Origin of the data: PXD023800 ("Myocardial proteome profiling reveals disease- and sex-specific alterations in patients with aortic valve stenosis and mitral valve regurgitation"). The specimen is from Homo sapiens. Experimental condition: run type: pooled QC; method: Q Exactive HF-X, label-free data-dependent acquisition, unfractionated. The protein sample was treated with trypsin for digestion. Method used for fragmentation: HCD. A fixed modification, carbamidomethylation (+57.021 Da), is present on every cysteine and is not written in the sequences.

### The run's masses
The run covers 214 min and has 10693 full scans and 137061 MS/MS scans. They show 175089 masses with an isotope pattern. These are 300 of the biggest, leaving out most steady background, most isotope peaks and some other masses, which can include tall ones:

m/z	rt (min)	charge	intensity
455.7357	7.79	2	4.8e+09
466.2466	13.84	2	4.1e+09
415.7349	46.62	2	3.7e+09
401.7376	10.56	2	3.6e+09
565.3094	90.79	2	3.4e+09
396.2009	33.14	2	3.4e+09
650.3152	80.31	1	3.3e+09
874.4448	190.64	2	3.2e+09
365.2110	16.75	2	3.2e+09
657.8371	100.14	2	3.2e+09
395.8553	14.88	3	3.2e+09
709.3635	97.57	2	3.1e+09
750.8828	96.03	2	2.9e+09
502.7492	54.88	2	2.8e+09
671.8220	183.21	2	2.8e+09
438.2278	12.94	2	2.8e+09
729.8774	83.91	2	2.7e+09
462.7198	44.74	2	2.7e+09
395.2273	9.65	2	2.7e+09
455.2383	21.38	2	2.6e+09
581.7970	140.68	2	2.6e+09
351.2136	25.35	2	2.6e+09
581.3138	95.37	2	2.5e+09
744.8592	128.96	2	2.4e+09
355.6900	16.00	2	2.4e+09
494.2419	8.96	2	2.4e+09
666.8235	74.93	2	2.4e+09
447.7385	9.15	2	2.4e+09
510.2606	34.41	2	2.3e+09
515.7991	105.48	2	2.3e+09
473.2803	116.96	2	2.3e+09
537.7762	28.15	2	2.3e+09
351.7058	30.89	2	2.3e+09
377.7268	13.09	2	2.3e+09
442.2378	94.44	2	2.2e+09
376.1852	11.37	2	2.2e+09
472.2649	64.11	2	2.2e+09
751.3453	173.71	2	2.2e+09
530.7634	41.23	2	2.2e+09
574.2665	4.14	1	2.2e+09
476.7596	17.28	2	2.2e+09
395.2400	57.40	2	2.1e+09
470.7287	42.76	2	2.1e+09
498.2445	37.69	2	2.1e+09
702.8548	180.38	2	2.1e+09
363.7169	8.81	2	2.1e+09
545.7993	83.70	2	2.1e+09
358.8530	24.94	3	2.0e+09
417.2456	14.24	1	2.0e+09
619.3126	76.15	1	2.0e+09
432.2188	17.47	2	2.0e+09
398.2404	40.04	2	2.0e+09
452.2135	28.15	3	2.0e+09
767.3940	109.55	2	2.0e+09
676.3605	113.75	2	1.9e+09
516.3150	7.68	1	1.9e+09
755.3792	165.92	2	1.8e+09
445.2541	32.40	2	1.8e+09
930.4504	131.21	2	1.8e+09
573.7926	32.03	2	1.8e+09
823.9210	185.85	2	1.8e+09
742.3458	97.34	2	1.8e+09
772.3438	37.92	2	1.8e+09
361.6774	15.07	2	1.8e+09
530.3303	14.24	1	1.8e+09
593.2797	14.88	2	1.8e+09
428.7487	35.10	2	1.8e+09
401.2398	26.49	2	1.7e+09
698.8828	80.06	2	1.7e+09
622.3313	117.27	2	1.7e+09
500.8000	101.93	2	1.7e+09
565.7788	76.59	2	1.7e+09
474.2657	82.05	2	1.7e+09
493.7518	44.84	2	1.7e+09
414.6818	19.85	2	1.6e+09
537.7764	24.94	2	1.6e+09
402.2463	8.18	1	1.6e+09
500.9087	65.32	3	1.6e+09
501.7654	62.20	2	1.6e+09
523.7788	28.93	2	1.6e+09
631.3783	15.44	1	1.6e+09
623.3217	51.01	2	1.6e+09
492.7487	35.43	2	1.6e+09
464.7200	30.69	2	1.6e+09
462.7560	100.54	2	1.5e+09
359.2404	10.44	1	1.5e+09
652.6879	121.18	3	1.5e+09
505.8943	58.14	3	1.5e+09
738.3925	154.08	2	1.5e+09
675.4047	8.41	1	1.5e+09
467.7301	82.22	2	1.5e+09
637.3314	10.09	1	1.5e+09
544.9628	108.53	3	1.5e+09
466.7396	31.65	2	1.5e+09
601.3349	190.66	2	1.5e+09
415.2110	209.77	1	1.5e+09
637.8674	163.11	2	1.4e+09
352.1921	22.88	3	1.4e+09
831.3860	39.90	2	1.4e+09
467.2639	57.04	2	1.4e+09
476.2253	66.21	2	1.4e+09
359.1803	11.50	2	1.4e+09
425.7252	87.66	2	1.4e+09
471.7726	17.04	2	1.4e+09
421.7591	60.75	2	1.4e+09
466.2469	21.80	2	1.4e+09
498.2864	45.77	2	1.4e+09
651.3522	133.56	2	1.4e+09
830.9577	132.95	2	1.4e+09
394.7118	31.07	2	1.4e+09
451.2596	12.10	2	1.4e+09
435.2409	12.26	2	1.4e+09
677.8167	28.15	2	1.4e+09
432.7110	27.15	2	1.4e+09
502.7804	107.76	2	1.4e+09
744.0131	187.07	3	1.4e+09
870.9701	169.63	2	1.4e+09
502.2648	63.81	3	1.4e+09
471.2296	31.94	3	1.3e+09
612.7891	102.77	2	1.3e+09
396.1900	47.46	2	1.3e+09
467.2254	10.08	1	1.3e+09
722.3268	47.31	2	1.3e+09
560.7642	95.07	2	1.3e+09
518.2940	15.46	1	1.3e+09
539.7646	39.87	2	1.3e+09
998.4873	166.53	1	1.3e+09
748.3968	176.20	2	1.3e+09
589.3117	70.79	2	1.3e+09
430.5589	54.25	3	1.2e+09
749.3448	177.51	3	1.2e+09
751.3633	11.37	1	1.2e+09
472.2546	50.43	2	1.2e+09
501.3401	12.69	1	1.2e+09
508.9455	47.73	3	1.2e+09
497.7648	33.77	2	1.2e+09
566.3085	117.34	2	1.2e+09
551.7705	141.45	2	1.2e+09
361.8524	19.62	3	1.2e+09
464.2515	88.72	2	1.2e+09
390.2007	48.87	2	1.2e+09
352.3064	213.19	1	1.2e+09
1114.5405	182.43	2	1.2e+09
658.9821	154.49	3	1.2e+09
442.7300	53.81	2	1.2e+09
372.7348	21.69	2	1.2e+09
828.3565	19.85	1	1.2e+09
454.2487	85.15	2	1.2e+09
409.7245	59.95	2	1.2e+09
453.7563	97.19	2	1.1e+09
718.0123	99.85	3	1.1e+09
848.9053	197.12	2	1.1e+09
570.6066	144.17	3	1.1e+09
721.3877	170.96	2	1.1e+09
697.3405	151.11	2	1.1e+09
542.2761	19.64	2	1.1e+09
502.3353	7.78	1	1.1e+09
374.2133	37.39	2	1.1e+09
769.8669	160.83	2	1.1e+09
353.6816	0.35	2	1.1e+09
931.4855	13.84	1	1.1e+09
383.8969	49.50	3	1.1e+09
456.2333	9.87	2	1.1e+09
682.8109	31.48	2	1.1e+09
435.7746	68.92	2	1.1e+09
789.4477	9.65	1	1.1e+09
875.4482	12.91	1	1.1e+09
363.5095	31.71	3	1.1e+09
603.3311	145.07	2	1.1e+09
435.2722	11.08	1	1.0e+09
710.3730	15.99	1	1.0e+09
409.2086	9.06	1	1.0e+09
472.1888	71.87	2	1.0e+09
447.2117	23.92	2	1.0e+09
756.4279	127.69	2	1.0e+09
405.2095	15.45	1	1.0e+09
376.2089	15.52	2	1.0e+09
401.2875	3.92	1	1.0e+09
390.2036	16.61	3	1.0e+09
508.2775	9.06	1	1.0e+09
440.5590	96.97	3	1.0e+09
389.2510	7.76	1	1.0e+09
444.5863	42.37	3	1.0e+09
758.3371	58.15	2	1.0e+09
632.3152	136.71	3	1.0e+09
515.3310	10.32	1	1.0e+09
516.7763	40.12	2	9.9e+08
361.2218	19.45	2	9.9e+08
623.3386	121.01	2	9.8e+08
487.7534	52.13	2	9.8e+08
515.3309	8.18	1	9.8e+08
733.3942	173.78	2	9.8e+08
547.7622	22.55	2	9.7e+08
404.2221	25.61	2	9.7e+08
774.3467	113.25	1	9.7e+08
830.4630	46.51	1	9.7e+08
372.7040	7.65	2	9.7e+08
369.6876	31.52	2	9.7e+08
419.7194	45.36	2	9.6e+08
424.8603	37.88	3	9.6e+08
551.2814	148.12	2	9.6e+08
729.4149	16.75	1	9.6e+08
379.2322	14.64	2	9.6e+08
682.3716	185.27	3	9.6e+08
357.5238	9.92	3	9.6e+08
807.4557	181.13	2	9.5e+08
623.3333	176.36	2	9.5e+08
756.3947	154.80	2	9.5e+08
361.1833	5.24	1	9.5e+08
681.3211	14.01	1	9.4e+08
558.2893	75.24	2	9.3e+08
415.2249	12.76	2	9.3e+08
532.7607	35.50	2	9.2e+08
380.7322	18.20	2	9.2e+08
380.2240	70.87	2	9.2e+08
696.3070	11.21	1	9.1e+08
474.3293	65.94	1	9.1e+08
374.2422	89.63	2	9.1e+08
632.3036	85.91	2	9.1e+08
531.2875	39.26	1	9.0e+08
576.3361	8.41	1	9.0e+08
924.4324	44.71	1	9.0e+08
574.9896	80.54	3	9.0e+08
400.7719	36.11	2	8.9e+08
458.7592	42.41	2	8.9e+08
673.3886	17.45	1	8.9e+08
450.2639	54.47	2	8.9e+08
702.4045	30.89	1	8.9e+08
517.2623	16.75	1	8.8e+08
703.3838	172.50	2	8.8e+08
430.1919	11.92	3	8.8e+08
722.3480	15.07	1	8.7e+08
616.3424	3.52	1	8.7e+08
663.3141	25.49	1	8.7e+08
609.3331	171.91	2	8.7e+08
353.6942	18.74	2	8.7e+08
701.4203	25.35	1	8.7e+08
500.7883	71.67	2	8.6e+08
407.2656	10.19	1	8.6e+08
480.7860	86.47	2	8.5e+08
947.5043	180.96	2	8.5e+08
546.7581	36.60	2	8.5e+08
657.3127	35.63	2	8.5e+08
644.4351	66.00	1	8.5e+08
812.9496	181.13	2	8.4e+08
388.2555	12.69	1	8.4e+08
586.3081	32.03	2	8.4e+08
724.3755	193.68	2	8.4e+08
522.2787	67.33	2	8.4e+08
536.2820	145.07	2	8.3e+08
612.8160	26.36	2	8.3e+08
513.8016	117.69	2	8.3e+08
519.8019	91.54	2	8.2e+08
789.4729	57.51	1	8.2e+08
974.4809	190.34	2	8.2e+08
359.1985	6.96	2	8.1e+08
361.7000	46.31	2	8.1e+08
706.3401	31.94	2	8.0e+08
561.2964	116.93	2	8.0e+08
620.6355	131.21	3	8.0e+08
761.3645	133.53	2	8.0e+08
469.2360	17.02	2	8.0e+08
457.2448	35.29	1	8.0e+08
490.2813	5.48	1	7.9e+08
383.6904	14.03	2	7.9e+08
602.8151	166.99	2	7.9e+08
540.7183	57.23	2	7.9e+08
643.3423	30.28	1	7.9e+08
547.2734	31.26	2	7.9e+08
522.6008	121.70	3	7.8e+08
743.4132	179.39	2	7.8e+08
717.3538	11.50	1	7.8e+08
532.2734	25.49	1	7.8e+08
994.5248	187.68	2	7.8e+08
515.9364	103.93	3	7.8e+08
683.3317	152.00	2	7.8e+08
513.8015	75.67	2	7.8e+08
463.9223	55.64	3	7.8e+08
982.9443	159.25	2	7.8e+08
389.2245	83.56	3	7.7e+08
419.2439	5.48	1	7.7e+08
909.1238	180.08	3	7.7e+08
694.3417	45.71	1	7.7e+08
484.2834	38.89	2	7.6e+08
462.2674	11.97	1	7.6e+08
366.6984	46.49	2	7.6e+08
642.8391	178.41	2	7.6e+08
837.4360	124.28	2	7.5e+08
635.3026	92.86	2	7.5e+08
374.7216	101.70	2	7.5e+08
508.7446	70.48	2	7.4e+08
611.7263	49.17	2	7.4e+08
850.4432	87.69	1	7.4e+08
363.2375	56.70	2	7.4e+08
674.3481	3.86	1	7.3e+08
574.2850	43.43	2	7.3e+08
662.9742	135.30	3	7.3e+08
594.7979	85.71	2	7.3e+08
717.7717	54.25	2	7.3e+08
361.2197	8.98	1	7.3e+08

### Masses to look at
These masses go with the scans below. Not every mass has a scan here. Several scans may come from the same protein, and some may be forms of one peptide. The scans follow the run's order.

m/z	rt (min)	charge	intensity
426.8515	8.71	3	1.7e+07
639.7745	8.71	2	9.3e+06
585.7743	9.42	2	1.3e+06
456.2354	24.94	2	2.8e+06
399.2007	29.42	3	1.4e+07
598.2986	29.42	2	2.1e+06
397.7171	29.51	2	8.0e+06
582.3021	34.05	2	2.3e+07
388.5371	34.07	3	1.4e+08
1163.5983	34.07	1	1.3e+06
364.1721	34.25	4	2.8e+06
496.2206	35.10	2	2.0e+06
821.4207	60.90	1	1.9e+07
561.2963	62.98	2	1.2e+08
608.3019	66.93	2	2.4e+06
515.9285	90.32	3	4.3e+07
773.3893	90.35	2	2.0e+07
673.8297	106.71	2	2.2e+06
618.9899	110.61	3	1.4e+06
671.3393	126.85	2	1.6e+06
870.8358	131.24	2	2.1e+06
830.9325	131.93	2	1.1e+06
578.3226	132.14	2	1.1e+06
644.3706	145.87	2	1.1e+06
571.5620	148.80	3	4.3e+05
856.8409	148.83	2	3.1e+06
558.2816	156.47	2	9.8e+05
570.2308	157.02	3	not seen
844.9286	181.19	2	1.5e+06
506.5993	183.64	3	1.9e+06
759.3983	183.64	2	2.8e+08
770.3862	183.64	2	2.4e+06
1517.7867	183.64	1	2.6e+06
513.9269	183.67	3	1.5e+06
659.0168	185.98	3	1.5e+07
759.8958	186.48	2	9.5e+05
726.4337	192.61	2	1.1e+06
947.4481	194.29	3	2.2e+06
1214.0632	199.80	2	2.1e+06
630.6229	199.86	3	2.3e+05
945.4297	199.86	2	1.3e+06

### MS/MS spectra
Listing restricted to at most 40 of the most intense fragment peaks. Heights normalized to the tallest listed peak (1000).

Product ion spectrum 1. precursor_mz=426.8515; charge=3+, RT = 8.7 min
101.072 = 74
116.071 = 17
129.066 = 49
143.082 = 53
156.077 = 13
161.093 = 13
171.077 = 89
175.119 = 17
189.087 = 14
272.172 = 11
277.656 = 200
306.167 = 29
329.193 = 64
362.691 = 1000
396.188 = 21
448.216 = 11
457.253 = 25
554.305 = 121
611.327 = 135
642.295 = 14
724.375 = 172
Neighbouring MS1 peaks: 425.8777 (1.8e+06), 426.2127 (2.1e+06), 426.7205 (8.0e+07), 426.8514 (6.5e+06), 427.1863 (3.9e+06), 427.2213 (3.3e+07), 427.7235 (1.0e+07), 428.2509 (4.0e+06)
Ranking:
1. STSETMGHSADR	0.90
Ions assigned: 171.077 = b2-H2O; 175.119 = y1; 189.087 = b2; 642.295 = y6; 161.093 = a2; 448.216 = y4

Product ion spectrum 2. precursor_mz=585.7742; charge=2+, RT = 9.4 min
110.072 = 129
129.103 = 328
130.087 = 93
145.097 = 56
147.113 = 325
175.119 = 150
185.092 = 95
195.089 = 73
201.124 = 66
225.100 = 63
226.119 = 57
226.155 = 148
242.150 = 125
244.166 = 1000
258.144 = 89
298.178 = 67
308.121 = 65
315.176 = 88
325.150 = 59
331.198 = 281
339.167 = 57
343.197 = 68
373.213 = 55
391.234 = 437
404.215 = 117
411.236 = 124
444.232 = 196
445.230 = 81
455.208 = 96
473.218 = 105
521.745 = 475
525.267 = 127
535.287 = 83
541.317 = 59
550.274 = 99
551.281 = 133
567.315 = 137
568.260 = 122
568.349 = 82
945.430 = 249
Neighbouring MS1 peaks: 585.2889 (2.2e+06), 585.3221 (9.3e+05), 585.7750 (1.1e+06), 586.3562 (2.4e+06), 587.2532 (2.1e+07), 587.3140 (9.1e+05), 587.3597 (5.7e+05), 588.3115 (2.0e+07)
Ranking:
1. GPSPAGDGPSGSGK	0.60
Ions assigned: 129.103 = y1-H2O; 147.113 = y1; 130.087 = y1-NH3; 339.167 = b4

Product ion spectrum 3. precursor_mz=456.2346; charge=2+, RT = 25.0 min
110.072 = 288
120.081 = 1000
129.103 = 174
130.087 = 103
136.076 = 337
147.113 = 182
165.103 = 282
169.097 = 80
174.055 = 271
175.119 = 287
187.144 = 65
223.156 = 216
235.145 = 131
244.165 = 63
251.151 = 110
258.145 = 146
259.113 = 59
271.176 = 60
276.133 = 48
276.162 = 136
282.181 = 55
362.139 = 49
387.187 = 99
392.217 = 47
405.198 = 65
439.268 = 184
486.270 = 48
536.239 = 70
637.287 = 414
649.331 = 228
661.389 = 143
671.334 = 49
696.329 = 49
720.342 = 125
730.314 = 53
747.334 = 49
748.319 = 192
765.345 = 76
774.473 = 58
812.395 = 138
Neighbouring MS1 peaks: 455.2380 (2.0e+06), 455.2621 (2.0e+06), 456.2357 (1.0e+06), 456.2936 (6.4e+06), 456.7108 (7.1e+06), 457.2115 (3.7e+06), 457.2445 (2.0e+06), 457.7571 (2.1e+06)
Ranking:
1. VYYNAGPK	0.99
Ions assigned: 136.076 = imm Y; 649.331 = y6; 147.113 = y1; 129.103 = y1-H2O; 812.395 = y7; 235.145 = a2; 130.087 = y1-NH3; 244.165 = y2; 486.270 = y5

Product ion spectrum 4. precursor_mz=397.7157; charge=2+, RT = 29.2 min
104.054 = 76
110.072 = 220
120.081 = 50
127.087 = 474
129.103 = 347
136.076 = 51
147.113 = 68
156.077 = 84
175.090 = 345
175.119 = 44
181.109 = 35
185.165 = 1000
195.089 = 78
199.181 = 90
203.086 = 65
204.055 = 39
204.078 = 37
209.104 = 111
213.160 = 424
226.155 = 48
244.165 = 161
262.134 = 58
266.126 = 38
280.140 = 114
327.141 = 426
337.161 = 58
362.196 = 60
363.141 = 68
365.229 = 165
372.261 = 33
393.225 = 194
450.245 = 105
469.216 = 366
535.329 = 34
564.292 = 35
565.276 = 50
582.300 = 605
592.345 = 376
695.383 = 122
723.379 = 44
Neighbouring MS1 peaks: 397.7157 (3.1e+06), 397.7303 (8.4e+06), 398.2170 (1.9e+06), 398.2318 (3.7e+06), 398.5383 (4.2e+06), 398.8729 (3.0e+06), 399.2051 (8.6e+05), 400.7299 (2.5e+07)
Ranking:
1. AMGYKPK	0.99
Ions assigned: 592.345 = y5; 129.103 = y1-H2O; 175.090 = a2; 244.165 = y2; 104.054 = imm M; 147.113 = y1; 203.086 = b2; 362.196 = y6++; 136.076 = imm Y; 226.155 = y2-H2O; 723.379 = y6; 535.329 = y4; 372.261 = y3

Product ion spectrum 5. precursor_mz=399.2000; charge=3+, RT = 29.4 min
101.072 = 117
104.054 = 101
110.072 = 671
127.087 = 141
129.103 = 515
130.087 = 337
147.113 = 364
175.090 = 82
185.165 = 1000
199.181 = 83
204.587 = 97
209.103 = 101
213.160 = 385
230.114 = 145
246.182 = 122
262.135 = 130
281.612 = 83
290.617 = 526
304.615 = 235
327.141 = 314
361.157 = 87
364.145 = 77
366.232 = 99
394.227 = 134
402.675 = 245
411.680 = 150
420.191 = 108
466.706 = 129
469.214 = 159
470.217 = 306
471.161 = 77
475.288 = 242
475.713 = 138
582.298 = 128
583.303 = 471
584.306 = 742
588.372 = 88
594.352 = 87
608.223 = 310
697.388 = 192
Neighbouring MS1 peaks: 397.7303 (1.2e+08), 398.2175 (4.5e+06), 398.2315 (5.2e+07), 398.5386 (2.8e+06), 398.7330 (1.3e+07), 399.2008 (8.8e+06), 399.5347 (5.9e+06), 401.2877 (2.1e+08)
Ranking:
1. HW[Dioxidation]DHLTQVK	0.85
Ions assigned: 110.072 = imm H; 129.103 = y1-H2O; 147.113 = y1; 130.087 = y1-NH3; 608.223 = b4; 402.675 = b6-H2O++; 475.288 = y4; 304.615 = b4++; 411.680 = b6++; 475.713 = b7++; 466.706 = b7-H2O++; 246.182 = y2; 101.072 = imm Q; 588.372 = y5; 361.157 = b5++; 471.161 = b3

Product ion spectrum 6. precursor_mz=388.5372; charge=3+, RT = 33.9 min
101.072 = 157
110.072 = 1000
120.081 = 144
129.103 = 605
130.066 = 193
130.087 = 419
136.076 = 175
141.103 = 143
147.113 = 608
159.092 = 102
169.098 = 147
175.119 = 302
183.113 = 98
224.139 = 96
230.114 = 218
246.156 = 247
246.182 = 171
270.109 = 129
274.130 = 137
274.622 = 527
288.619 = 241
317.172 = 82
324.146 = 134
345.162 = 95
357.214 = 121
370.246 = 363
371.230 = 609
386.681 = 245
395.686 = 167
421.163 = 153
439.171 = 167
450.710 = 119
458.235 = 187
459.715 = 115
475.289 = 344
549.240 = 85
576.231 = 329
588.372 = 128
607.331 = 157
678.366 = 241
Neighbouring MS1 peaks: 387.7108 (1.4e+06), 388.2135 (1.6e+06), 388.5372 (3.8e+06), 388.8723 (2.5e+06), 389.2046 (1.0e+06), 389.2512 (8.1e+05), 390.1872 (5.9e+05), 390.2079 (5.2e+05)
Compared with scan 5, this peptide measures about 31.99 Da lighter. The peaks in common include that scan's y1, y2, y4 and y5. Moved by the same mass, divided by the ion's charge: scan 5's b3 to 439.171, b4 to 576.231, b4++ to 288.619, b5++ to 345.162, b6++ to 395.686.
Ranking:
1. HWDHLTQVK	0.99
Ions assigned: 110.072 = imm H; 147.113 = y1; 129.103 = y1-H2O; 130.087 = y1-NH3; 475.289 = y4; 576.231 = b4; 386.681 = b6-H2O++; 288.619 = b4++; 230.114 = int(TQ); 246.182 = y2; 439.171 = b3; 395.686 = b6++; 101.072 = imm Q; 421.163 = b3-H2O; 324.146 = b2; 588.372 = y5; 357.214 = y3-NH3; 450.710 = b7-H2O++; 459.715 = b7++; 159.092 = imm W; 345.162 = b5++

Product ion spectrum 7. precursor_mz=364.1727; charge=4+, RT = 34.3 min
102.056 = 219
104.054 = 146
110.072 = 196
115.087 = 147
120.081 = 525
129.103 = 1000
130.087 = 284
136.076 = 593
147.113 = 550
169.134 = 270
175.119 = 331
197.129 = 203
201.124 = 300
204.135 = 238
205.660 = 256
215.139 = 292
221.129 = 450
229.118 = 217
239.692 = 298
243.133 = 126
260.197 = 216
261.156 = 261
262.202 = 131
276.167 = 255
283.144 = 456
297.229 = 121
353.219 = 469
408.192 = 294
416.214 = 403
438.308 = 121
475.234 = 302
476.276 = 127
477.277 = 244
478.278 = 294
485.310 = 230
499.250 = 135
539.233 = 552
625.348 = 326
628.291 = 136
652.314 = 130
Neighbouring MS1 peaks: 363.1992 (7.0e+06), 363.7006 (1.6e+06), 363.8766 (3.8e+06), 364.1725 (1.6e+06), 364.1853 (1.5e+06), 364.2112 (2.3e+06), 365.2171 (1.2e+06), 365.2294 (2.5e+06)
Ranking: unknown

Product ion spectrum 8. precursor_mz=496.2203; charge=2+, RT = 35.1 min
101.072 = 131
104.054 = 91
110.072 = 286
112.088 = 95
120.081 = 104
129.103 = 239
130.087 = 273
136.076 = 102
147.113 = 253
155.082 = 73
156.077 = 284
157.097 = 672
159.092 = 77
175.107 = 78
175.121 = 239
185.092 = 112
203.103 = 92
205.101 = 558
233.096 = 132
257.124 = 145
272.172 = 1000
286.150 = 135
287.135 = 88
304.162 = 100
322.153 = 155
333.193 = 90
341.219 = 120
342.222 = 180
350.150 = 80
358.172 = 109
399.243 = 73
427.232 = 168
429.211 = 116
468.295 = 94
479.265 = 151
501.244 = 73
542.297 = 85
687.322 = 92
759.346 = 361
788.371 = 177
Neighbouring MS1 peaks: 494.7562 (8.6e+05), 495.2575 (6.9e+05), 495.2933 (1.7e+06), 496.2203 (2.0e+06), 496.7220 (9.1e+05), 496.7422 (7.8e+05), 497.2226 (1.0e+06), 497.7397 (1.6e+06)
Ranking:
1. TMGCLATTH	0.99
Ions assigned: 205.101 = a2; 759.346 = y7; 110.072 = imm H; 156.077 = y1; 257.124 = y2; 233.096 = b2; 429.211 = y4; 358.172 = y3; 104.054 = imm M; 542.297 = y5

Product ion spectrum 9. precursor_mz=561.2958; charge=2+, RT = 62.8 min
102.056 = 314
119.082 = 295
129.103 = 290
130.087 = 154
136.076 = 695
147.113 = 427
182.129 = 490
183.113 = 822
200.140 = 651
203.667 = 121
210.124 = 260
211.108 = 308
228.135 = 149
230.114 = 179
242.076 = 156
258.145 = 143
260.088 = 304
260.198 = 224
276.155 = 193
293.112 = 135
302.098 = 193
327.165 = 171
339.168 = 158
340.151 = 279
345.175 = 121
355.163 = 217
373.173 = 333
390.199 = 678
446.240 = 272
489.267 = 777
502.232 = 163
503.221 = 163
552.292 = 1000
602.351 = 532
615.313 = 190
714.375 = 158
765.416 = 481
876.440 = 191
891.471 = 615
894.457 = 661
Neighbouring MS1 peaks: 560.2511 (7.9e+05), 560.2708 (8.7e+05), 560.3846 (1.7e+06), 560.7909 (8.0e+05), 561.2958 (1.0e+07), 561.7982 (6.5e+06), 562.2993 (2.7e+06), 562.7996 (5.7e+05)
Ranking:
1. QVEYLVNEK	0.99
Ions assigned: 552.292 = precursor-H2O++; 489.267 = y4; 136.076 = imm Y; 390.199 = y3; 894.457 = y7; 200.140 = a2; 602.351 = y5; 765.416 = y6; 147.113 = y1; 373.173 = y3-NH3; 102.056 = imm E; 211.108 = b2-NH3; 129.103 = y1-H2O; 340.151 = b3-NH3; 210.124 = b2-H2O; 276.155 = y2; 876.440 = y7-H2O; 615.313 = b5-H2O; 502.232 = b4-H2O; 339.168 = b3-H2O; 130.087 = y1-NH3; 228.135 = b2; 258.145 = y2-H2O; 293.112 = int(EY)

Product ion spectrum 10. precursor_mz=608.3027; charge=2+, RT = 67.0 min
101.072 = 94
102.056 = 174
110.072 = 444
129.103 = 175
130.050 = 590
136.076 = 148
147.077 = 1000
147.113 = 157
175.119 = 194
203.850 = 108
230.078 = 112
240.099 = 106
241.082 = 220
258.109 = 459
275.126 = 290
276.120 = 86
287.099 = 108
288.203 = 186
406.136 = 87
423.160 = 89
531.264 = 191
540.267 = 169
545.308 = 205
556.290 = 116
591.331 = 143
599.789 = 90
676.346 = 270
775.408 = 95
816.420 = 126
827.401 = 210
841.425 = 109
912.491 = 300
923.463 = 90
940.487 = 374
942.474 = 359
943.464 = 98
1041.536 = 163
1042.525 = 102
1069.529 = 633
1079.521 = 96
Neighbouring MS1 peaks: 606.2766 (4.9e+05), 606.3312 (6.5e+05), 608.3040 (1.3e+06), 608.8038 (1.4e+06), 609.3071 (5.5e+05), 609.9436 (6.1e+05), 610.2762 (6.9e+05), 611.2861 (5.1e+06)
Ranking:
1. DNGIRPSSLEQ	0.99
Ions assigned: 147.077 = y1; 1069.529 = b10; 130.050 = y1-NH3; 258.109 = y2-H2O; 940.487 = b9; 912.491 = a9; 827.401 = b8; 102.056 = imm E; 1041.536 = a10; 816.420 = y7; 556.290 = b5; 230.078 = b2; 287.099 = b3; 101.072 = imm Q; 599.789 = precursor-NH3++; 923.463 = b9-NH3; 276.120 = y2

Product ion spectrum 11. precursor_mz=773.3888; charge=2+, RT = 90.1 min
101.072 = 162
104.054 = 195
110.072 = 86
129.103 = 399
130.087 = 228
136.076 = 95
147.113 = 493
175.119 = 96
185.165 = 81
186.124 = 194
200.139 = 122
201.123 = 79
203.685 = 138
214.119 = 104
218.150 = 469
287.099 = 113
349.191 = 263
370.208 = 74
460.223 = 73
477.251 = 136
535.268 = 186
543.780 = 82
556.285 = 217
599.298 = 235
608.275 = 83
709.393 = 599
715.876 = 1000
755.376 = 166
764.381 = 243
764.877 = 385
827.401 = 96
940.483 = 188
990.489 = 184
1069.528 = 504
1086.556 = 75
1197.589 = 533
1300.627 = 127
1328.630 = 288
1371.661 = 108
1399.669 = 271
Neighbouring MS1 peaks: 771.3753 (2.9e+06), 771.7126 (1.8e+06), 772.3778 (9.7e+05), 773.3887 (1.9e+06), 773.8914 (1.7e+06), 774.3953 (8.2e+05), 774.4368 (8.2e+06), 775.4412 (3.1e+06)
Relative to scan 10, this peptide measures about 330.17 Da heavier. Recurring here: scan 10's b3, b5, b8, b9 and b10. Shifted by that mass: scan 10's y1 to 477.251 (y4 here).
Ranking:
1. DNGIRPSSLEQMAK	0.99
Ions assigned: 715.876 = y13++; 1197.589 = b11; 1069.528 = b10; 147.113 = y1; 218.150 = y2; 129.103 = y1-H2O; 764.877 = precursor-NH3++; 1328.630 = b12; 1399.669 = b13; 349.191 = y3; 764.381 = precursor-H2O++; 599.298 = b11++; 130.087 = y1-NH3; 556.285 = b5; 104.054 = imm M; 940.483 = b9; 535.268 = b10++; 990.489 = y9; 101.072 = imm Q; 477.251 = y4; 1300.627 = a12; 200.139 = y2-H2O; 287.099 = b3; 827.401 = b8; 201.123 = y2-NH3; 460.223 = y4-NH3

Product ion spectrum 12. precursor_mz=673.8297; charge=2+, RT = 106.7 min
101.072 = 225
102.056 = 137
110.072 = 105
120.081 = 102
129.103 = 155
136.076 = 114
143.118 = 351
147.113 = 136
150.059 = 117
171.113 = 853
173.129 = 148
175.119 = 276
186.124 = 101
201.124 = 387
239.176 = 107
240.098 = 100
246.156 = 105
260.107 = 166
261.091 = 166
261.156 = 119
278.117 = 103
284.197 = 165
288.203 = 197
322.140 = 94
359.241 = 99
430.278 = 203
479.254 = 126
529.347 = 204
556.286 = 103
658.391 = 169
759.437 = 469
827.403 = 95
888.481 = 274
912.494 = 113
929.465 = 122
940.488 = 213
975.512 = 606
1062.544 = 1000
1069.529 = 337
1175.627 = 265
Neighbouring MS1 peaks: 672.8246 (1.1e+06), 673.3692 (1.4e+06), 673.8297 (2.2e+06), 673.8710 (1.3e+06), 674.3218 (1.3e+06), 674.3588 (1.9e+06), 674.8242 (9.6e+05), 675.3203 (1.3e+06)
Compared with scan 10, the neutral mass is about 131.05 Da heavier. Recurring here: that scan's b5, b8, b9 and b10.
Ranking:
1. DNGIRPSSLEQM	0.80
Ions assigned: 1069.529 = b10; 101.072 = imm Q; 940.488 = b9; 261.091 = y2-NH3; 260.107 = y2-H2O; 102.056 = imm E; 150.059 = y1; 912.494 = a9; 278.117 = y2; 556.286 = b5; 827.403 = b8

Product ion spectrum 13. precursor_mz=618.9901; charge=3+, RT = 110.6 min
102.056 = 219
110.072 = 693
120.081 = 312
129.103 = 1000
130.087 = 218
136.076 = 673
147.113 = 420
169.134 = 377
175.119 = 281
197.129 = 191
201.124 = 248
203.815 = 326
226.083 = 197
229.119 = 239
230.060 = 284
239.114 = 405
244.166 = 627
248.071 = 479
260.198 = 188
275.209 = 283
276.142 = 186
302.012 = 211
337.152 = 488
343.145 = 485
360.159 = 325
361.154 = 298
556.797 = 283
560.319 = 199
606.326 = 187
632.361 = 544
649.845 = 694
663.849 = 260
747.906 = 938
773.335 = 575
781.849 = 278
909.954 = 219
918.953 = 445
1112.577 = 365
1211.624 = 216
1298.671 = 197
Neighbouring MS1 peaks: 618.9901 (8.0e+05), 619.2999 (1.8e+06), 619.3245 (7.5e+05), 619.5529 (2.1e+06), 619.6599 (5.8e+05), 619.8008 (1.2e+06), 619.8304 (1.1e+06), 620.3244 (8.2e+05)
Ranking:
1. CSLPVSVGSSAHLSQGLR	0.90
Ions assigned: 747.906 = y15++; 649.845 = y13++; 110.072 = imm H; 343.145 = b3-H2O; 248.071 = b2; 1112.577 = y11; 361.154 = b3; 230.060 = b2-H2O; 556.797 = y11++; 175.119 = y1; 560.319 = y5; 1298.671 = y13; 606.326 = y12++

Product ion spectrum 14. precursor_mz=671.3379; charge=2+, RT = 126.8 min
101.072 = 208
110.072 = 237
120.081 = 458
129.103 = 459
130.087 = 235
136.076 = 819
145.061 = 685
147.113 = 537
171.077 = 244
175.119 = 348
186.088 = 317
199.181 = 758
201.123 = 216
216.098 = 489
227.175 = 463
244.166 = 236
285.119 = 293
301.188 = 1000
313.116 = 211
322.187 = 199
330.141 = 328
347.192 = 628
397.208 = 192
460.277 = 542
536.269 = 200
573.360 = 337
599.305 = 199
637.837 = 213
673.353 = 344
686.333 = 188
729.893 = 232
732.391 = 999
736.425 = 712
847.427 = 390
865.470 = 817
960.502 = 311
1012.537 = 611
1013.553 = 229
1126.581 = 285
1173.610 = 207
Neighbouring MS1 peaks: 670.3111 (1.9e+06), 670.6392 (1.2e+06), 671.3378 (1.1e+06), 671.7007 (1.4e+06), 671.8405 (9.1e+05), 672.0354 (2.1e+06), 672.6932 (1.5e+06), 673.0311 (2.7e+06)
Ranking:
1. SGANFEYIIAEK	0.99
Ions assigned: 136.076 = imm Y; 865.470 = y7; 199.181 = int(II-CO); 736.425 = y6; 145.061 = b2; 347.192 = y3; 1012.537 = y8; 460.277 = y4; 147.113 = y1; 216.098 = b3; 227.175 = int(II); 129.103 = y1-H2O; 120.081 = imm F; 573.360 = y5; 330.141 = b4; 186.088 = int(AN); 1126.581 = y9; 130.087 = y1-NH3; 313.116 = b4-NH3

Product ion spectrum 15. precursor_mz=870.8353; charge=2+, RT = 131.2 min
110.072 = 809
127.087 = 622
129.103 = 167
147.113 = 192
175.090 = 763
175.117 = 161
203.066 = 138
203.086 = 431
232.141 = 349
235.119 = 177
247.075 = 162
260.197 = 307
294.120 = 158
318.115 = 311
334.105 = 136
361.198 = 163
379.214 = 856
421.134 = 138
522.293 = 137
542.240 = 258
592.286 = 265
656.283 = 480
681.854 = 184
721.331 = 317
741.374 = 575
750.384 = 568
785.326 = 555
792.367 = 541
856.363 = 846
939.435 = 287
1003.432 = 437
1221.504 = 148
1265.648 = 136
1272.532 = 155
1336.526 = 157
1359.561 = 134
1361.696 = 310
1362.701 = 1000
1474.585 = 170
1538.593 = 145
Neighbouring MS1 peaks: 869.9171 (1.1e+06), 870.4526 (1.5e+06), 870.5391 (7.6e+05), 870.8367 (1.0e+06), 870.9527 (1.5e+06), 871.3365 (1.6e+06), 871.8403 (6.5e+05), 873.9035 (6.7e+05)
Ranking:
1. AMDSDW[Dioxidation]FAENYM[Oxidation]GR	0.90
Ions assigned: 856.363 = y7; 175.090 = a2; 785.326 = y6; 792.367 = y7-CH4SO; 656.283 = y5; 1003.432 = y8; 203.086 = b2; 232.141 = y2; 721.331 = y6-CH4SO; 318.115 = b3; 939.435 = y8-CH4SO; 592.286 = y5-CH4SO; 542.240 = y4; 1474.585 = y12-CH4SO; 175.117 = y1; 1336.526 = y10; 1272.532 = y10-CH4SO; 1221.504 = y9; 1538.593 = y12; 421.134 = int(SDW[Dioxidation]); 334.105 = int(MDS); 1359.561 = y11-CH4SO

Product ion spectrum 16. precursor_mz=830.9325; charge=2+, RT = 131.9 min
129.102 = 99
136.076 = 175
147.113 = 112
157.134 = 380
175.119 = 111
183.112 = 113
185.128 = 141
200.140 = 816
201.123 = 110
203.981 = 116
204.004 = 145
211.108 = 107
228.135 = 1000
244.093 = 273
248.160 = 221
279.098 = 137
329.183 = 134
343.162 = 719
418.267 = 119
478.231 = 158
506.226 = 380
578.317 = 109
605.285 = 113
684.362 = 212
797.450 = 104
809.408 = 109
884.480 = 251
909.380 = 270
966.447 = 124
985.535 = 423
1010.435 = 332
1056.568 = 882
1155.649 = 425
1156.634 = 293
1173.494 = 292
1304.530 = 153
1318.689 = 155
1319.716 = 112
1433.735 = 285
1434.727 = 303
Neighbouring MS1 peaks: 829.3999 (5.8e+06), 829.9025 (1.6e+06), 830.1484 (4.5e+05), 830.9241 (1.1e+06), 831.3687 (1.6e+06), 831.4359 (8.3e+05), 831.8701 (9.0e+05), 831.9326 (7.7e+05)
Ranking:
1. NLDYVATSIHEAVTK	0.99
Ions assigned: 228.135 = b2; 1056.568 = y10; 200.140 = a2; 343.162 = b3; 1155.649 = y11; 985.535 = y9; 506.226 = b4; 1434.727 = y13 isotope; 1433.735 = y13; 884.480 = y8; 248.160 = y2; 684.362 = y6; 136.076 = imm Y; 478.231 = a4; 1318.689 = y12; 279.098 = int(DY); 418.267 = y4; 605.285 = b5; 183.112 = int(SI-H2O); 147.113 = y1; 201.123 = int(SI); 578.317 = y11++; 211.108 = b2-NH3; 797.450 = y7; 129.102 = y1-H2O

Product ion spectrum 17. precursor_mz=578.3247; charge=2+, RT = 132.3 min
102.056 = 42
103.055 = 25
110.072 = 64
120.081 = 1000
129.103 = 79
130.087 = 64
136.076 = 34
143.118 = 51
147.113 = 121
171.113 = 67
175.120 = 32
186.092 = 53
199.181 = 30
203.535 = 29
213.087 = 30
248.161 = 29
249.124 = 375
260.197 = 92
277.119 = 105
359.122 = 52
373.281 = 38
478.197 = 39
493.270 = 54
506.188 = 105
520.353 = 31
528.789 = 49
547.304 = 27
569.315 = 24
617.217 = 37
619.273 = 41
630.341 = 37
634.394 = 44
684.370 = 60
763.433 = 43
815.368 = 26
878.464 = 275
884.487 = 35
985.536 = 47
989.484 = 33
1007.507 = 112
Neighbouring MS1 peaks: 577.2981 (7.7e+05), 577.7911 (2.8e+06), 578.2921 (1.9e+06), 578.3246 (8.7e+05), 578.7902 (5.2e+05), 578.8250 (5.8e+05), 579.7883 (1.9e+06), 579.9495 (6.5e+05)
Against scan 16, the neutral mass is about 505.22 Da lighter. Recurring here: that scan's y1, y2, y6, y8 and y9.
Ranking:
1. VATSIHEAVTK	0.99
Ions assigned: 147.113 = y1; 129.103 = y1-H2O; 171.113 = b2; 130.087 = y1-NH3; 110.072 = imm H; 684.370 = y6; 493.270 = y9++; 143.118 = a2; 528.789 = y10++; 985.536 = y9; 102.056 = imm E; 884.487 = y8; 248.161 = y2; 547.304 = y5; 569.315 = precursor-H2O++

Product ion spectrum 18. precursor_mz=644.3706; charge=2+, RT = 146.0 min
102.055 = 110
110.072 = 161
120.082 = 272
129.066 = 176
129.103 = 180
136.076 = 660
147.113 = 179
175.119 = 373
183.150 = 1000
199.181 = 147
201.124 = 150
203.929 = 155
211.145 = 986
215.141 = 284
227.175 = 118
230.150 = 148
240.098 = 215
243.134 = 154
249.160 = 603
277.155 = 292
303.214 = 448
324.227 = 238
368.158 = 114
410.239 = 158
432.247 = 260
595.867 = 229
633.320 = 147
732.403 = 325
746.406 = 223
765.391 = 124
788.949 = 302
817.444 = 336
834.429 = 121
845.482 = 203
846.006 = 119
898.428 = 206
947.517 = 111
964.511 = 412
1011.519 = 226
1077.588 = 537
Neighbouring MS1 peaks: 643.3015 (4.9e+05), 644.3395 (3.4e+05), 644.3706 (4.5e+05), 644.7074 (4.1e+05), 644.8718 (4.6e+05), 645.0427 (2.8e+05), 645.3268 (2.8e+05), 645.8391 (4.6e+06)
Ranking:
1. PIIFALSNPTSK	0.99
Ions assigned: 183.150 = a2; 211.145 = b2; 1077.588 = y10; 964.511 = y9; 817.444 = y8; 120.082 = imm F; 432.247 = y4; 324.227 = b3; 746.406 = y7; 129.103 = y1-H2O; 147.113 = y1; 201.124 = int(LS); 199.181 = int(II-CO); 633.320 = y6; 227.175 = int(II)

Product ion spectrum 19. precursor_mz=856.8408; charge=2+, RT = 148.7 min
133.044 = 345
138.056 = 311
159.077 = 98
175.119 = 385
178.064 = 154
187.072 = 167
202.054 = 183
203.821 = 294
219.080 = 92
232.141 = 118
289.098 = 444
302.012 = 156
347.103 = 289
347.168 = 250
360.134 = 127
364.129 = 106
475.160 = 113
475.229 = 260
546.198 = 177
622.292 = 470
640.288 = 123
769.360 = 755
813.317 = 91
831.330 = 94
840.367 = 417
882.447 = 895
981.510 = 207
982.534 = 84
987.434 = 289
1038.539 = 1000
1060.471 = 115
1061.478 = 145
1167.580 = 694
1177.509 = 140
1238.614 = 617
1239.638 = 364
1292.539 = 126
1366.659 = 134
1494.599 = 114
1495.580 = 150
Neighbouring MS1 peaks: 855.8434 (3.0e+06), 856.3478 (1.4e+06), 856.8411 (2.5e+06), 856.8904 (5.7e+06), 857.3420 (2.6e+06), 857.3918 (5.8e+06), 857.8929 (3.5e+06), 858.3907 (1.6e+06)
Ranking:
1. AM[Oxidation]DSDW[Trp->Kynurenin]FAENYMGR	0.90
Ions assigned: 840.367 = y7; 175.119 = y1; 987.434 = y8; 1177.509 = y9; 1292.539 = y10; 640.288 = y5; 232.141 = y2; 1494.599 = y12; 219.080 = b2

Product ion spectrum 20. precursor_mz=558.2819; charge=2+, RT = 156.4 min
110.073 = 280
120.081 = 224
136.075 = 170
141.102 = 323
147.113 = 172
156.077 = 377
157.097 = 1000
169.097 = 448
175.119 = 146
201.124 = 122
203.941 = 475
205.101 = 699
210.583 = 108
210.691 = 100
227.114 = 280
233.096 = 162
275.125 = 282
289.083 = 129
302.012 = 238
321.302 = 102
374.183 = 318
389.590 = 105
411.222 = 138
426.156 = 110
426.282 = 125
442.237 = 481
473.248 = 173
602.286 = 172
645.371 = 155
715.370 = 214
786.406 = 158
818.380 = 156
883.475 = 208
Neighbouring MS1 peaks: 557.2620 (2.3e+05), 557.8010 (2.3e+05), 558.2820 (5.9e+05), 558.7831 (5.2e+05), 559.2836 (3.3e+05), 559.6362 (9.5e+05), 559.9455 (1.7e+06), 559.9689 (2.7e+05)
Ranking:
1. TMPALEVFAH	0.99
Ions assigned: 205.101 = a2; 442.237 = y8++; 169.097 = int(PA); 156.077 = y1; 141.102 = int(PA-CO); 374.183 = y3; 110.073 = imm H; 227.114 = y2; 120.081 = imm F; 715.370 = y6; 883.475 = y8; 473.248 = y4; 602.286 = y5; 233.096 = b2; 786.406 = y7; 411.222 = int(PALE)

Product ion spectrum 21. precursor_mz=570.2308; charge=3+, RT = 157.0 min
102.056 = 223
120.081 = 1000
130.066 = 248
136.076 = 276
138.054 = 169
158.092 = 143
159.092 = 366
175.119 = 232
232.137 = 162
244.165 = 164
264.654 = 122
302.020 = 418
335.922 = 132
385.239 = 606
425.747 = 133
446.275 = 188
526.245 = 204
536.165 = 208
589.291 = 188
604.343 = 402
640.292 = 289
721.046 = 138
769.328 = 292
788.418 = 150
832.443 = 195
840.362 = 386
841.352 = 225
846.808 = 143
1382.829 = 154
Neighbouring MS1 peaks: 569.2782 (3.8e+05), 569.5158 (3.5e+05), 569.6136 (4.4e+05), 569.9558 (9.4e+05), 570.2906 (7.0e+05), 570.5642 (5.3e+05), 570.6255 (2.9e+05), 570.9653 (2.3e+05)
Against scan 19, this peptide measures about 4.00 Da lighter. Recurring here: that scan's y1, y2, y5 and y7.
Ranking:
1. AM[Oxidation]DSDWFAENYMGR	0.99
Ions assigned: 120.081 = imm F; 840.362 = y7; 159.092 = imm W; 769.328 = y6; 640.292 = y5; 136.076 = imm Y; 175.119 = y1; 102.056 = imm E; 536.165 = b5; 526.245 = y4; 232.137 = y2; 158.092 = y1-NH3

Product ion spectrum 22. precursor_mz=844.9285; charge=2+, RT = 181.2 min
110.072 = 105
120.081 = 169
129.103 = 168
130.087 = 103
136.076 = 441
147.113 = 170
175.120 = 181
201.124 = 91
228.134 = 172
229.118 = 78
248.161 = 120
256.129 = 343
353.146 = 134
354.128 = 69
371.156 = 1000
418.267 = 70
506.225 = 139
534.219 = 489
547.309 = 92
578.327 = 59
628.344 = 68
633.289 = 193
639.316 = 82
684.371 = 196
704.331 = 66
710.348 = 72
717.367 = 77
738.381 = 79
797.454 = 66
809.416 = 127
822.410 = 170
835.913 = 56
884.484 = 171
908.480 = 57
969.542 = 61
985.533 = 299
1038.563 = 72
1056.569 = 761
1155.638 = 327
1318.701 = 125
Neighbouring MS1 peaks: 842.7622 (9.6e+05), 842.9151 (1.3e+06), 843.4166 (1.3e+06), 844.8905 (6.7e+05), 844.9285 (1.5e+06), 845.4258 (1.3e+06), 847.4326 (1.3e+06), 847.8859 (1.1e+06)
Against scan 16, this peptide measures about 27.99 Da heavier. Recurring here: scan 16's y6, y7, y8, y9, y10, y11, y11++ and y12. Shifted by that mass: that scan's b2 to 256.129, b3 to 371.156, b4 to 534.219, b5 to 633.289.
Ranking:
1. [Formyl]-NLDYVATSIHEAVTK	0.85
Ions assigned: 371.156 = b3; 1056.569 = y10; 534.219 = b4; 136.076 = imm Y; 256.129 = b2; 1155.638 = y11; 985.533 = y9; 684.371 = y6; 633.289 = b5; 228.134 = a2; 884.484 = y8; 147.113 = y1; 129.103 = y1-H2O; 506.225 = a4; 353.146 = b3-H2O; 1318.701 = y12; 248.161 = y2; 110.072 = imm H; 130.087 = y1-NH3; 547.309 = y5; 201.124 = int(SI); 229.118 = int(LD); 717.367 = y13++; 1038.563 = y10-H2O; 418.267 = y4; 354.128 = b3-NH3; 704.331 = b6; 797.454 = y7; 578.327 = y11++

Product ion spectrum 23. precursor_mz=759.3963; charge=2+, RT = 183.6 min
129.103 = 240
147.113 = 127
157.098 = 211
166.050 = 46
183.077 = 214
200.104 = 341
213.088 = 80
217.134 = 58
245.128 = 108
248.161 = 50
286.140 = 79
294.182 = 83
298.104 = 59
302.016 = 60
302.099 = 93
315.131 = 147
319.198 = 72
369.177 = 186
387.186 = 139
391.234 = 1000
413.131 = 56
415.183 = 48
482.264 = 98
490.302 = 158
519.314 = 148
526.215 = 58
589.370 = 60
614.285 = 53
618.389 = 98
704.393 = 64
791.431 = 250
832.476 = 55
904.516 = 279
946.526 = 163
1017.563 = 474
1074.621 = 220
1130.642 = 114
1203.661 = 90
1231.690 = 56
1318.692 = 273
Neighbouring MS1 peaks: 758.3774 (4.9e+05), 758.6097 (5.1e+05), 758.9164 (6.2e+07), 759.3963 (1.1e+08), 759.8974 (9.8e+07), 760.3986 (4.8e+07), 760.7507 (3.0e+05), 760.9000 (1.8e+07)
Ranking:
1. AQDEGLLSDVVPFK	0.99
Ions assigned: 391.234 = y3; 200.104 = b2; 904.516 = y8; 1318.692 = y12; 791.431 = y7; 129.103 = y1-H2O; 1074.621 = y10; 183.077 = b2-NH3; 490.302 = y4; 315.131 = b3; 147.113 = y1; 245.128 = int(PF); 302.099 = int(DEG); 1203.661 = y11; 294.182 = y2; 704.393 = y6; 589.370 = y5; 298.104 = b3-NH3; 217.134 = int(PF-CO); 614.285 = b6; 415.183 = int(DEGL)
Probable second peptide in the scan: GVETIANDVVSLATK (2+), giving 157.098 = b2; 248.161 = y2; 286.140 = b3; 319.198 = y3; 387.186 = b4; 519.314 = y5; 832.476 = y8; 946.526 = y9; 1017.563 = y10; 1130.642 = y11; 1231.690 = y12

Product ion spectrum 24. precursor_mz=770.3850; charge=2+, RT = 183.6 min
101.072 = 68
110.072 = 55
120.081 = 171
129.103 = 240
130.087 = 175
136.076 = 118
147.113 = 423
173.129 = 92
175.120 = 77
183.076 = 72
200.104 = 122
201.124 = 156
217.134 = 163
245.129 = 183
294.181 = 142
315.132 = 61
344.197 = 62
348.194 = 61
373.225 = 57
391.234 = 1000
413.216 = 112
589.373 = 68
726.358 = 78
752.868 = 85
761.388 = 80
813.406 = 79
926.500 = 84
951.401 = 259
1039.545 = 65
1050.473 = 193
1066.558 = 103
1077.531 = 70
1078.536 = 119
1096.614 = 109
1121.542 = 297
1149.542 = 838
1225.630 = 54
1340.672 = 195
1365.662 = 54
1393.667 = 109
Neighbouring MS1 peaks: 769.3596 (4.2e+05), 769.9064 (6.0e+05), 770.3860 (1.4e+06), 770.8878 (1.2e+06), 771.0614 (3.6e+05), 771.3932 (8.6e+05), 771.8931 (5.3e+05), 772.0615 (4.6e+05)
Against scan 23, this peptide measures about 21.98 Da heavier. Recurring here: scan 23's b2, b3, y1, y2, y3 and y5. Moved by the same mass: scan 23's y7 to 813.406, y8 to 926.500, y10 to 1096.614, y12 to 1340.672.
Ranking:
1. AQDEGLLSDVVPFK, carrying a sodium ion in place of a proton (+21.982 Da) at an undetermined site	0.90
Ions assigned: 391.234 = y3; 1149.542 = b11; 147.113 = y1; 1121.542 = a11; 951.401 = b9; 129.103 = y1-H2O; 1340.672 = y12; 1050.473 = b10; 245.129 = int(PF); 130.087 = y1-NH3; 120.081 = imm F; 217.134 = int(PF-CO); 201.124 = int(LS); 294.181 = y2; 200.104 = b2; 1393.667 = b13; 1096.614 = y10; 173.129 = int(LS-CO); 926.500 = y8; 761.388 = precursor-H2O++; 813.406 = y7; 726.358 = y13-NH3++; 183.076 = b2-NH3; 101.072 = imm Q; 589.373 = y5; 344.197 = int(VPF); 315.132 = b3; 373.225 = y3-H2O; 1365.662 = a13

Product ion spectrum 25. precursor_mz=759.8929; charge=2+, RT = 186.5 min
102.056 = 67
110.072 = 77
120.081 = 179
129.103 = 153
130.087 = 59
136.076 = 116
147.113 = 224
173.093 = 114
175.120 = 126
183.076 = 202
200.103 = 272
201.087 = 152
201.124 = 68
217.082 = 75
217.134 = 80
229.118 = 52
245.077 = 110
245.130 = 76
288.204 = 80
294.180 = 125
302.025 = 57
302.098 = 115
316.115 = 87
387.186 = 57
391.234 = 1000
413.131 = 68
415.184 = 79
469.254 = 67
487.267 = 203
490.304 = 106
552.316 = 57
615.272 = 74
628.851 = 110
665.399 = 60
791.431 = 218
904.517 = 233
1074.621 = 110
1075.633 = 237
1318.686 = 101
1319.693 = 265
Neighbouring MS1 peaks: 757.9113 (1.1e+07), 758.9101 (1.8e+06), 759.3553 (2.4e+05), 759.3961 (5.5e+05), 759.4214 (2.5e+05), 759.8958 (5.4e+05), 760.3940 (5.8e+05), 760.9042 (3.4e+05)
Relative to scan 23, this peptide measures about 0.99 Da heavier. Shared peaks include scan 23's y1, y2, y3, y4, y7, y8, y10 and y12.
Ranking:
1. AQ[Deamidated]DEGLLSDVVPFK	0.75
2. AQDEGLLSDVVPFK via the M+1 peak	0.10
Either deamidation, or the instrument picked a heavier isotope.
Ions assigned (top candidate): 391.234 = y3; 904.517 = y8; 147.113 = y1; 791.431 = y7; 183.076 = b2-H2O; 120.081 = imm F; 129.103 = y1-H2O; 201.087 = b2; 294.180 = y2; 302.098 = int(DEG); 173.093 = a2; 245.077 = int(Q[Deamidated]D); 1074.621 = y10; 490.304 = y4; 1318.686 = y12; 316.115 = b3; 217.134 = int(PF-CO); 415.184 = int(DEGL); 245.130 = int(PF); 217.082 = int(Q[Deamidated]D-CO); 201.124 = int(LS); 102.056 = imm E; 130.087 = y1-NH3

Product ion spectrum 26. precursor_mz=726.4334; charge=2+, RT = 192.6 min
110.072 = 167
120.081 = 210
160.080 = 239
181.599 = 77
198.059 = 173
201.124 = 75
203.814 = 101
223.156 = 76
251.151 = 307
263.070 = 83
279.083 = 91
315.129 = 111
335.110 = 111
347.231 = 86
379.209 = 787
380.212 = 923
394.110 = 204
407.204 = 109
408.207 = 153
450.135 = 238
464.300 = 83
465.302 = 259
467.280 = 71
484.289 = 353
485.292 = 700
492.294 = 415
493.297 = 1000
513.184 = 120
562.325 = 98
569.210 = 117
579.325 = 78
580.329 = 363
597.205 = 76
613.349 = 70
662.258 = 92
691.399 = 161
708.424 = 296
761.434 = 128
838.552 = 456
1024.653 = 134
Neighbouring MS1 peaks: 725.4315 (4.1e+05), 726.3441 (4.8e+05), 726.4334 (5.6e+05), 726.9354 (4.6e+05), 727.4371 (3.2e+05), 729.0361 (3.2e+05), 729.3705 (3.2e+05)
Ranking:
1. AENLSVPVIGALLR	0.60
Ions assigned: 838.552 = y8; 1024.653 = y10; 315.129 = b3

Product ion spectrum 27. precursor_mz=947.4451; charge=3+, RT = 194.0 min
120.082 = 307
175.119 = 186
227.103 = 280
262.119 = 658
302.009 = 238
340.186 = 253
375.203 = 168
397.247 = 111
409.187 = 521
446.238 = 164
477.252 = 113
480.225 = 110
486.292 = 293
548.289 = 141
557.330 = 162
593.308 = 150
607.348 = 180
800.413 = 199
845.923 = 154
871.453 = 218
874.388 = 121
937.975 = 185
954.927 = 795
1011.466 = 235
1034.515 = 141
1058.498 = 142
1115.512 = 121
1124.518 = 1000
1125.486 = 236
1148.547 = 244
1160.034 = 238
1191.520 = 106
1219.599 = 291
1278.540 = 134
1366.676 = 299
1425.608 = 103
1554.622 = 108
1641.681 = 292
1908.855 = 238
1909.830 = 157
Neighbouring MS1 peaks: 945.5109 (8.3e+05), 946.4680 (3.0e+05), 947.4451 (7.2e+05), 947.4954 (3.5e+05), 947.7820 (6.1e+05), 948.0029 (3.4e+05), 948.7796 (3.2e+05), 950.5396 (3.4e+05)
Ranking:
1. FNFLAPELPAVSEFSTSETMGHSADR	0.99
Ions assigned: 1124.518 = y21++; 954.927 = y18++; 262.119 = b2; 409.187 = b3; 120.082 = imm F; 1641.681 = y15; 227.103 = int(PE); 340.186 = int(PEL); 1160.034 = y22++; 1908.855 = y18; 1011.466 = y19++; 175.119 = y1; 607.348 = int(PELPAV); 375.203 = int(NFL); 446.238 = int(NFLA); 593.308 = b5; 1278.540 = y12; 1115.512 = y21-H2O++; 874.388 = y8; 1191.520 = y11; 1425.608 = y13

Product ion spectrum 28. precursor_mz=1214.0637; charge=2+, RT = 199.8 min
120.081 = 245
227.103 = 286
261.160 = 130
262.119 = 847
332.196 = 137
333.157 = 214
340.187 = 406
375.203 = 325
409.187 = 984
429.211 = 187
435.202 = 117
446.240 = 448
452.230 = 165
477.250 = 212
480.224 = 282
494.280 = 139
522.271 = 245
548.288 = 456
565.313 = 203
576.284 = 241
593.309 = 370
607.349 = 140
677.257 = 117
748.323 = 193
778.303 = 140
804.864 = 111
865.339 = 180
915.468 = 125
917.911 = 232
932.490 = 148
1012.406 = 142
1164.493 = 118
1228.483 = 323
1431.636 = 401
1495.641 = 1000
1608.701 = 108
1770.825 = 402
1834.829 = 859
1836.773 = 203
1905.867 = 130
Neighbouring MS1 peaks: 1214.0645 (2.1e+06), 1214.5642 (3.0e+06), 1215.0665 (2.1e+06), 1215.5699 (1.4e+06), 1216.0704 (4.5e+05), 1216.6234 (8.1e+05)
Compared with scan 27, this peptide measures about 413.20 Da lighter. Shared peaks include that scan's b2, b3 and b5. Shifted by that mass: scan 27's y11 to 778.303 (y7 here), y12 to 865.339 (y8 here), y13 to 1012.406 (y9 here), y15 to 1228.483 (y11 here), y18 to 1495.641 (y14 here).
Ranking:
1. FNFLAPELPAVSEFSTSETM[Oxidation]GH	0.98
Ions assigned: 1495.641 = y14; 409.187 = b3; 1834.829 = y17; 262.119 = b2; 446.240 = int(NFLA); 340.187 = int(PEL); 1770.825 = y17-CH4SO; 1431.636 = y14-CH4SO; 593.309 = b5; 375.203 = int(NFL); 1228.483 = y11; 227.103 = int(PE); 120.081 = imm F; 522.271 = b4; 576.284 = b5-NH3; 917.911 = y17++; 565.313 = a5; 748.323 = y14++; 865.339 = y8; 932.490 = b8; 1012.406 = y9; 778.303 = y7; 607.349 = int(PELPAV); 494.280 = a4; 332.196 = int(FLA); 1905.867 = y18; 261.160 = int(FL); 915.468 = b8-NH3; 677.257 = y6; 804.864 = y15++

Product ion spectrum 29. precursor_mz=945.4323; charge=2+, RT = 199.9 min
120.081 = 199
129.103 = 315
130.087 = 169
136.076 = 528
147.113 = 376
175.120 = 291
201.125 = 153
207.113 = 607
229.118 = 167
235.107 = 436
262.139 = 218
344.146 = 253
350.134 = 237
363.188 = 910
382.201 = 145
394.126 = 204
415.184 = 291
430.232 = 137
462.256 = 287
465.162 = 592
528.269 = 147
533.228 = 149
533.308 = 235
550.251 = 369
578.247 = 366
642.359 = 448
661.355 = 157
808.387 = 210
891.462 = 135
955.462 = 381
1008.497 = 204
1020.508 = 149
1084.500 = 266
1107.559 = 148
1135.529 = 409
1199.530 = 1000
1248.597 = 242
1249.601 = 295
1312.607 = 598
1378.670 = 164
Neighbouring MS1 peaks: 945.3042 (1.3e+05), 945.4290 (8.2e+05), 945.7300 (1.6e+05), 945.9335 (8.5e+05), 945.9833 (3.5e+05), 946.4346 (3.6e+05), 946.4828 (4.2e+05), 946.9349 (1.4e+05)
Ranking:
1. AYDDLLDEFM[Oxidation]QAVTDK	0.99
Ions assigned: 1199.530 = y10; 363.188 = y3; 207.113 = a2; 1312.607 = y11; 465.162 = b4; 136.076 = imm Y; 235.107 = b2; 1135.529 = y10-CH4SO; 955.462 = y8; 147.113 = y1; 550.251 = a5; 578.247 = b5; 129.103 = y1-H2O; 462.256 = y4; 1084.500 = y9; 344.146 = int(DDL); 350.134 = b3; 262.139 = y2; 808.387 = y7; 394.126 = int(YDD); 120.081 = imm F; 130.087 = y1-NH3; 229.118 = int(DL); 661.355 = y6; 201.125 = int(VT); 891.462 = y8-CH4SO

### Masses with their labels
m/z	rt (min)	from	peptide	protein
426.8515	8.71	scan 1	STSETMGHSADR	HADHB
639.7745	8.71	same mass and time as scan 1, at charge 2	STSETMGHSADR	HADHB
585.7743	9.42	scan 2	GPSPAGDGPSGSGK (uncertain)	BAD, if the peptide is right
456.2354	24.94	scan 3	VYYNAGPK	SCO2
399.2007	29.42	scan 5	HW[Dioxidation]DHLTQVK	ECHS1
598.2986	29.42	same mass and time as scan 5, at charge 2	HW[Dioxidation]DHLTQVK	ECHS1
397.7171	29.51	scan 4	AMGYKPK	HADHB
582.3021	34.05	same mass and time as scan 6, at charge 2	HWDHLTQVK	ECHS1
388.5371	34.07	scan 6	HWDHLTQVK	ECHS1
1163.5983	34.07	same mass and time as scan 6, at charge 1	HWDHLTQVK	ECHS1
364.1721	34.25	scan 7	not assigned	-
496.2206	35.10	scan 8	TMGCLATTH	ABAT
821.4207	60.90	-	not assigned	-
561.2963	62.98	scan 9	QVEYLVNEK	GOT1
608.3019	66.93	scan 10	DNGIRPSSLEQ	HADHB
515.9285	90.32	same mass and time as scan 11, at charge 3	DNGIRPSSLEQMAK	HADHB
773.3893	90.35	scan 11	DNGIRPSSLEQMAK	HADHB
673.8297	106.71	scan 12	DNGIRPSSLEQM (uncertain)	HADHB, if the peptide is right
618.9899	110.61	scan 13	CSLPVSVGSSAHLSQGLR	ABLIM2
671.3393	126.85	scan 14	SGANFEYIIAEK	ECHS1
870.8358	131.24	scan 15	AMDSDW[Dioxidation]FAENYM[Oxidation]GR	HADHB
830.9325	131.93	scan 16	NLDYVATSIHEAVTK	GOT1
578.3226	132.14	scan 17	VATSIHEAVTK	GOT1
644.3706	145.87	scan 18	PIIFALSNPTSK	ME3 (or a close relative)
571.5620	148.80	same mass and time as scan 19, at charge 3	AM[Oxidation]DSDW[Trp->Kynurenin]FAENYMGR	HADHB
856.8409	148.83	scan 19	AM[Oxidation]DSDW[Trp->Kynurenin]FAENYMGR	HADHB
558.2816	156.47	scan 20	TMPALEVFAH	HSPA12B
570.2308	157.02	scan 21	AM[Oxidation]DSDWFAENYMGR	HADHB
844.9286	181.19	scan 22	[Formyl]-NLDYVATSIHEAVTK	GOT1
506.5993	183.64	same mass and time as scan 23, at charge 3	AQDEGLLSDVVPFK	HADHB
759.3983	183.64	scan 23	AQDEGLLSDVVPFK	HADHB
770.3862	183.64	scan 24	AQDEGLLSDVVPFK + a sodium ion in place of a proton (+21.982 Da) (site open)	HADHB
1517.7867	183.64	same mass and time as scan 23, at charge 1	AQDEGLLSDVVPFK	HADHB
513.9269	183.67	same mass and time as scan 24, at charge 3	AQDEGLLSDVVPFK with a sodium ion in place of a proton (+21.982 Da); the site is not settled	HADHB
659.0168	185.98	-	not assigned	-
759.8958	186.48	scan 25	AQ[Deamidated]DEGLLSDVVPFK (uncertain)	HADHB
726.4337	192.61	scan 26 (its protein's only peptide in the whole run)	AENLSVPVIGALLR (uncertain)	LPCAT4, if the peptide is right (rests on one peptide)
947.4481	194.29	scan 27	FNFLAPELPAVSEFSTSETMGHSADR	HADHB
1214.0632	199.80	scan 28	FNFLAPELPAVSEFSTSETM[Oxidation]GH	HADHB
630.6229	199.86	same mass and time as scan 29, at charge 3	AYDDLLDEFM[Oxidation]QAVTDK	ME3
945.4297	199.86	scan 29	AYDDLLDEFM[Oxidation]QAVTDK	ME3

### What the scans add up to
- Scans 1, 4, 10, 11, 15, 19, 21, 23, 24, 25, 27 and 28: 8 peptides of Trifunctional enzyme subunit beta, mitochondrial (HADHB, P55084). These scans cover residues 204-229, 255-268, 278-291, 328-334 and 392-405 of its 474 residues. Scan 12 may belong here too.
- Scans 5, 6 and 14: 2 peptides of Enoyl-CoA hydratase, mitochondrial (ECHS1, P30084). These scans cover residues 29-40 and 119-127 of its 290 residues.
- Scans 9, 16, 17 and 22: 3 peptides of Aspartate aminotransferase, cytoplasmic (GOT1, P17174). These scans cover residues 370-378 and 397-411 of its 413 residues.
- Scans 18 and 29: 2 peptides of NADP-dependent malic enzyme, mitochondrial (ME3, Q16798). These scans cover residues 255-270 and 436-447 of its 604 residues. 1 of the peptides could also come from a close relative.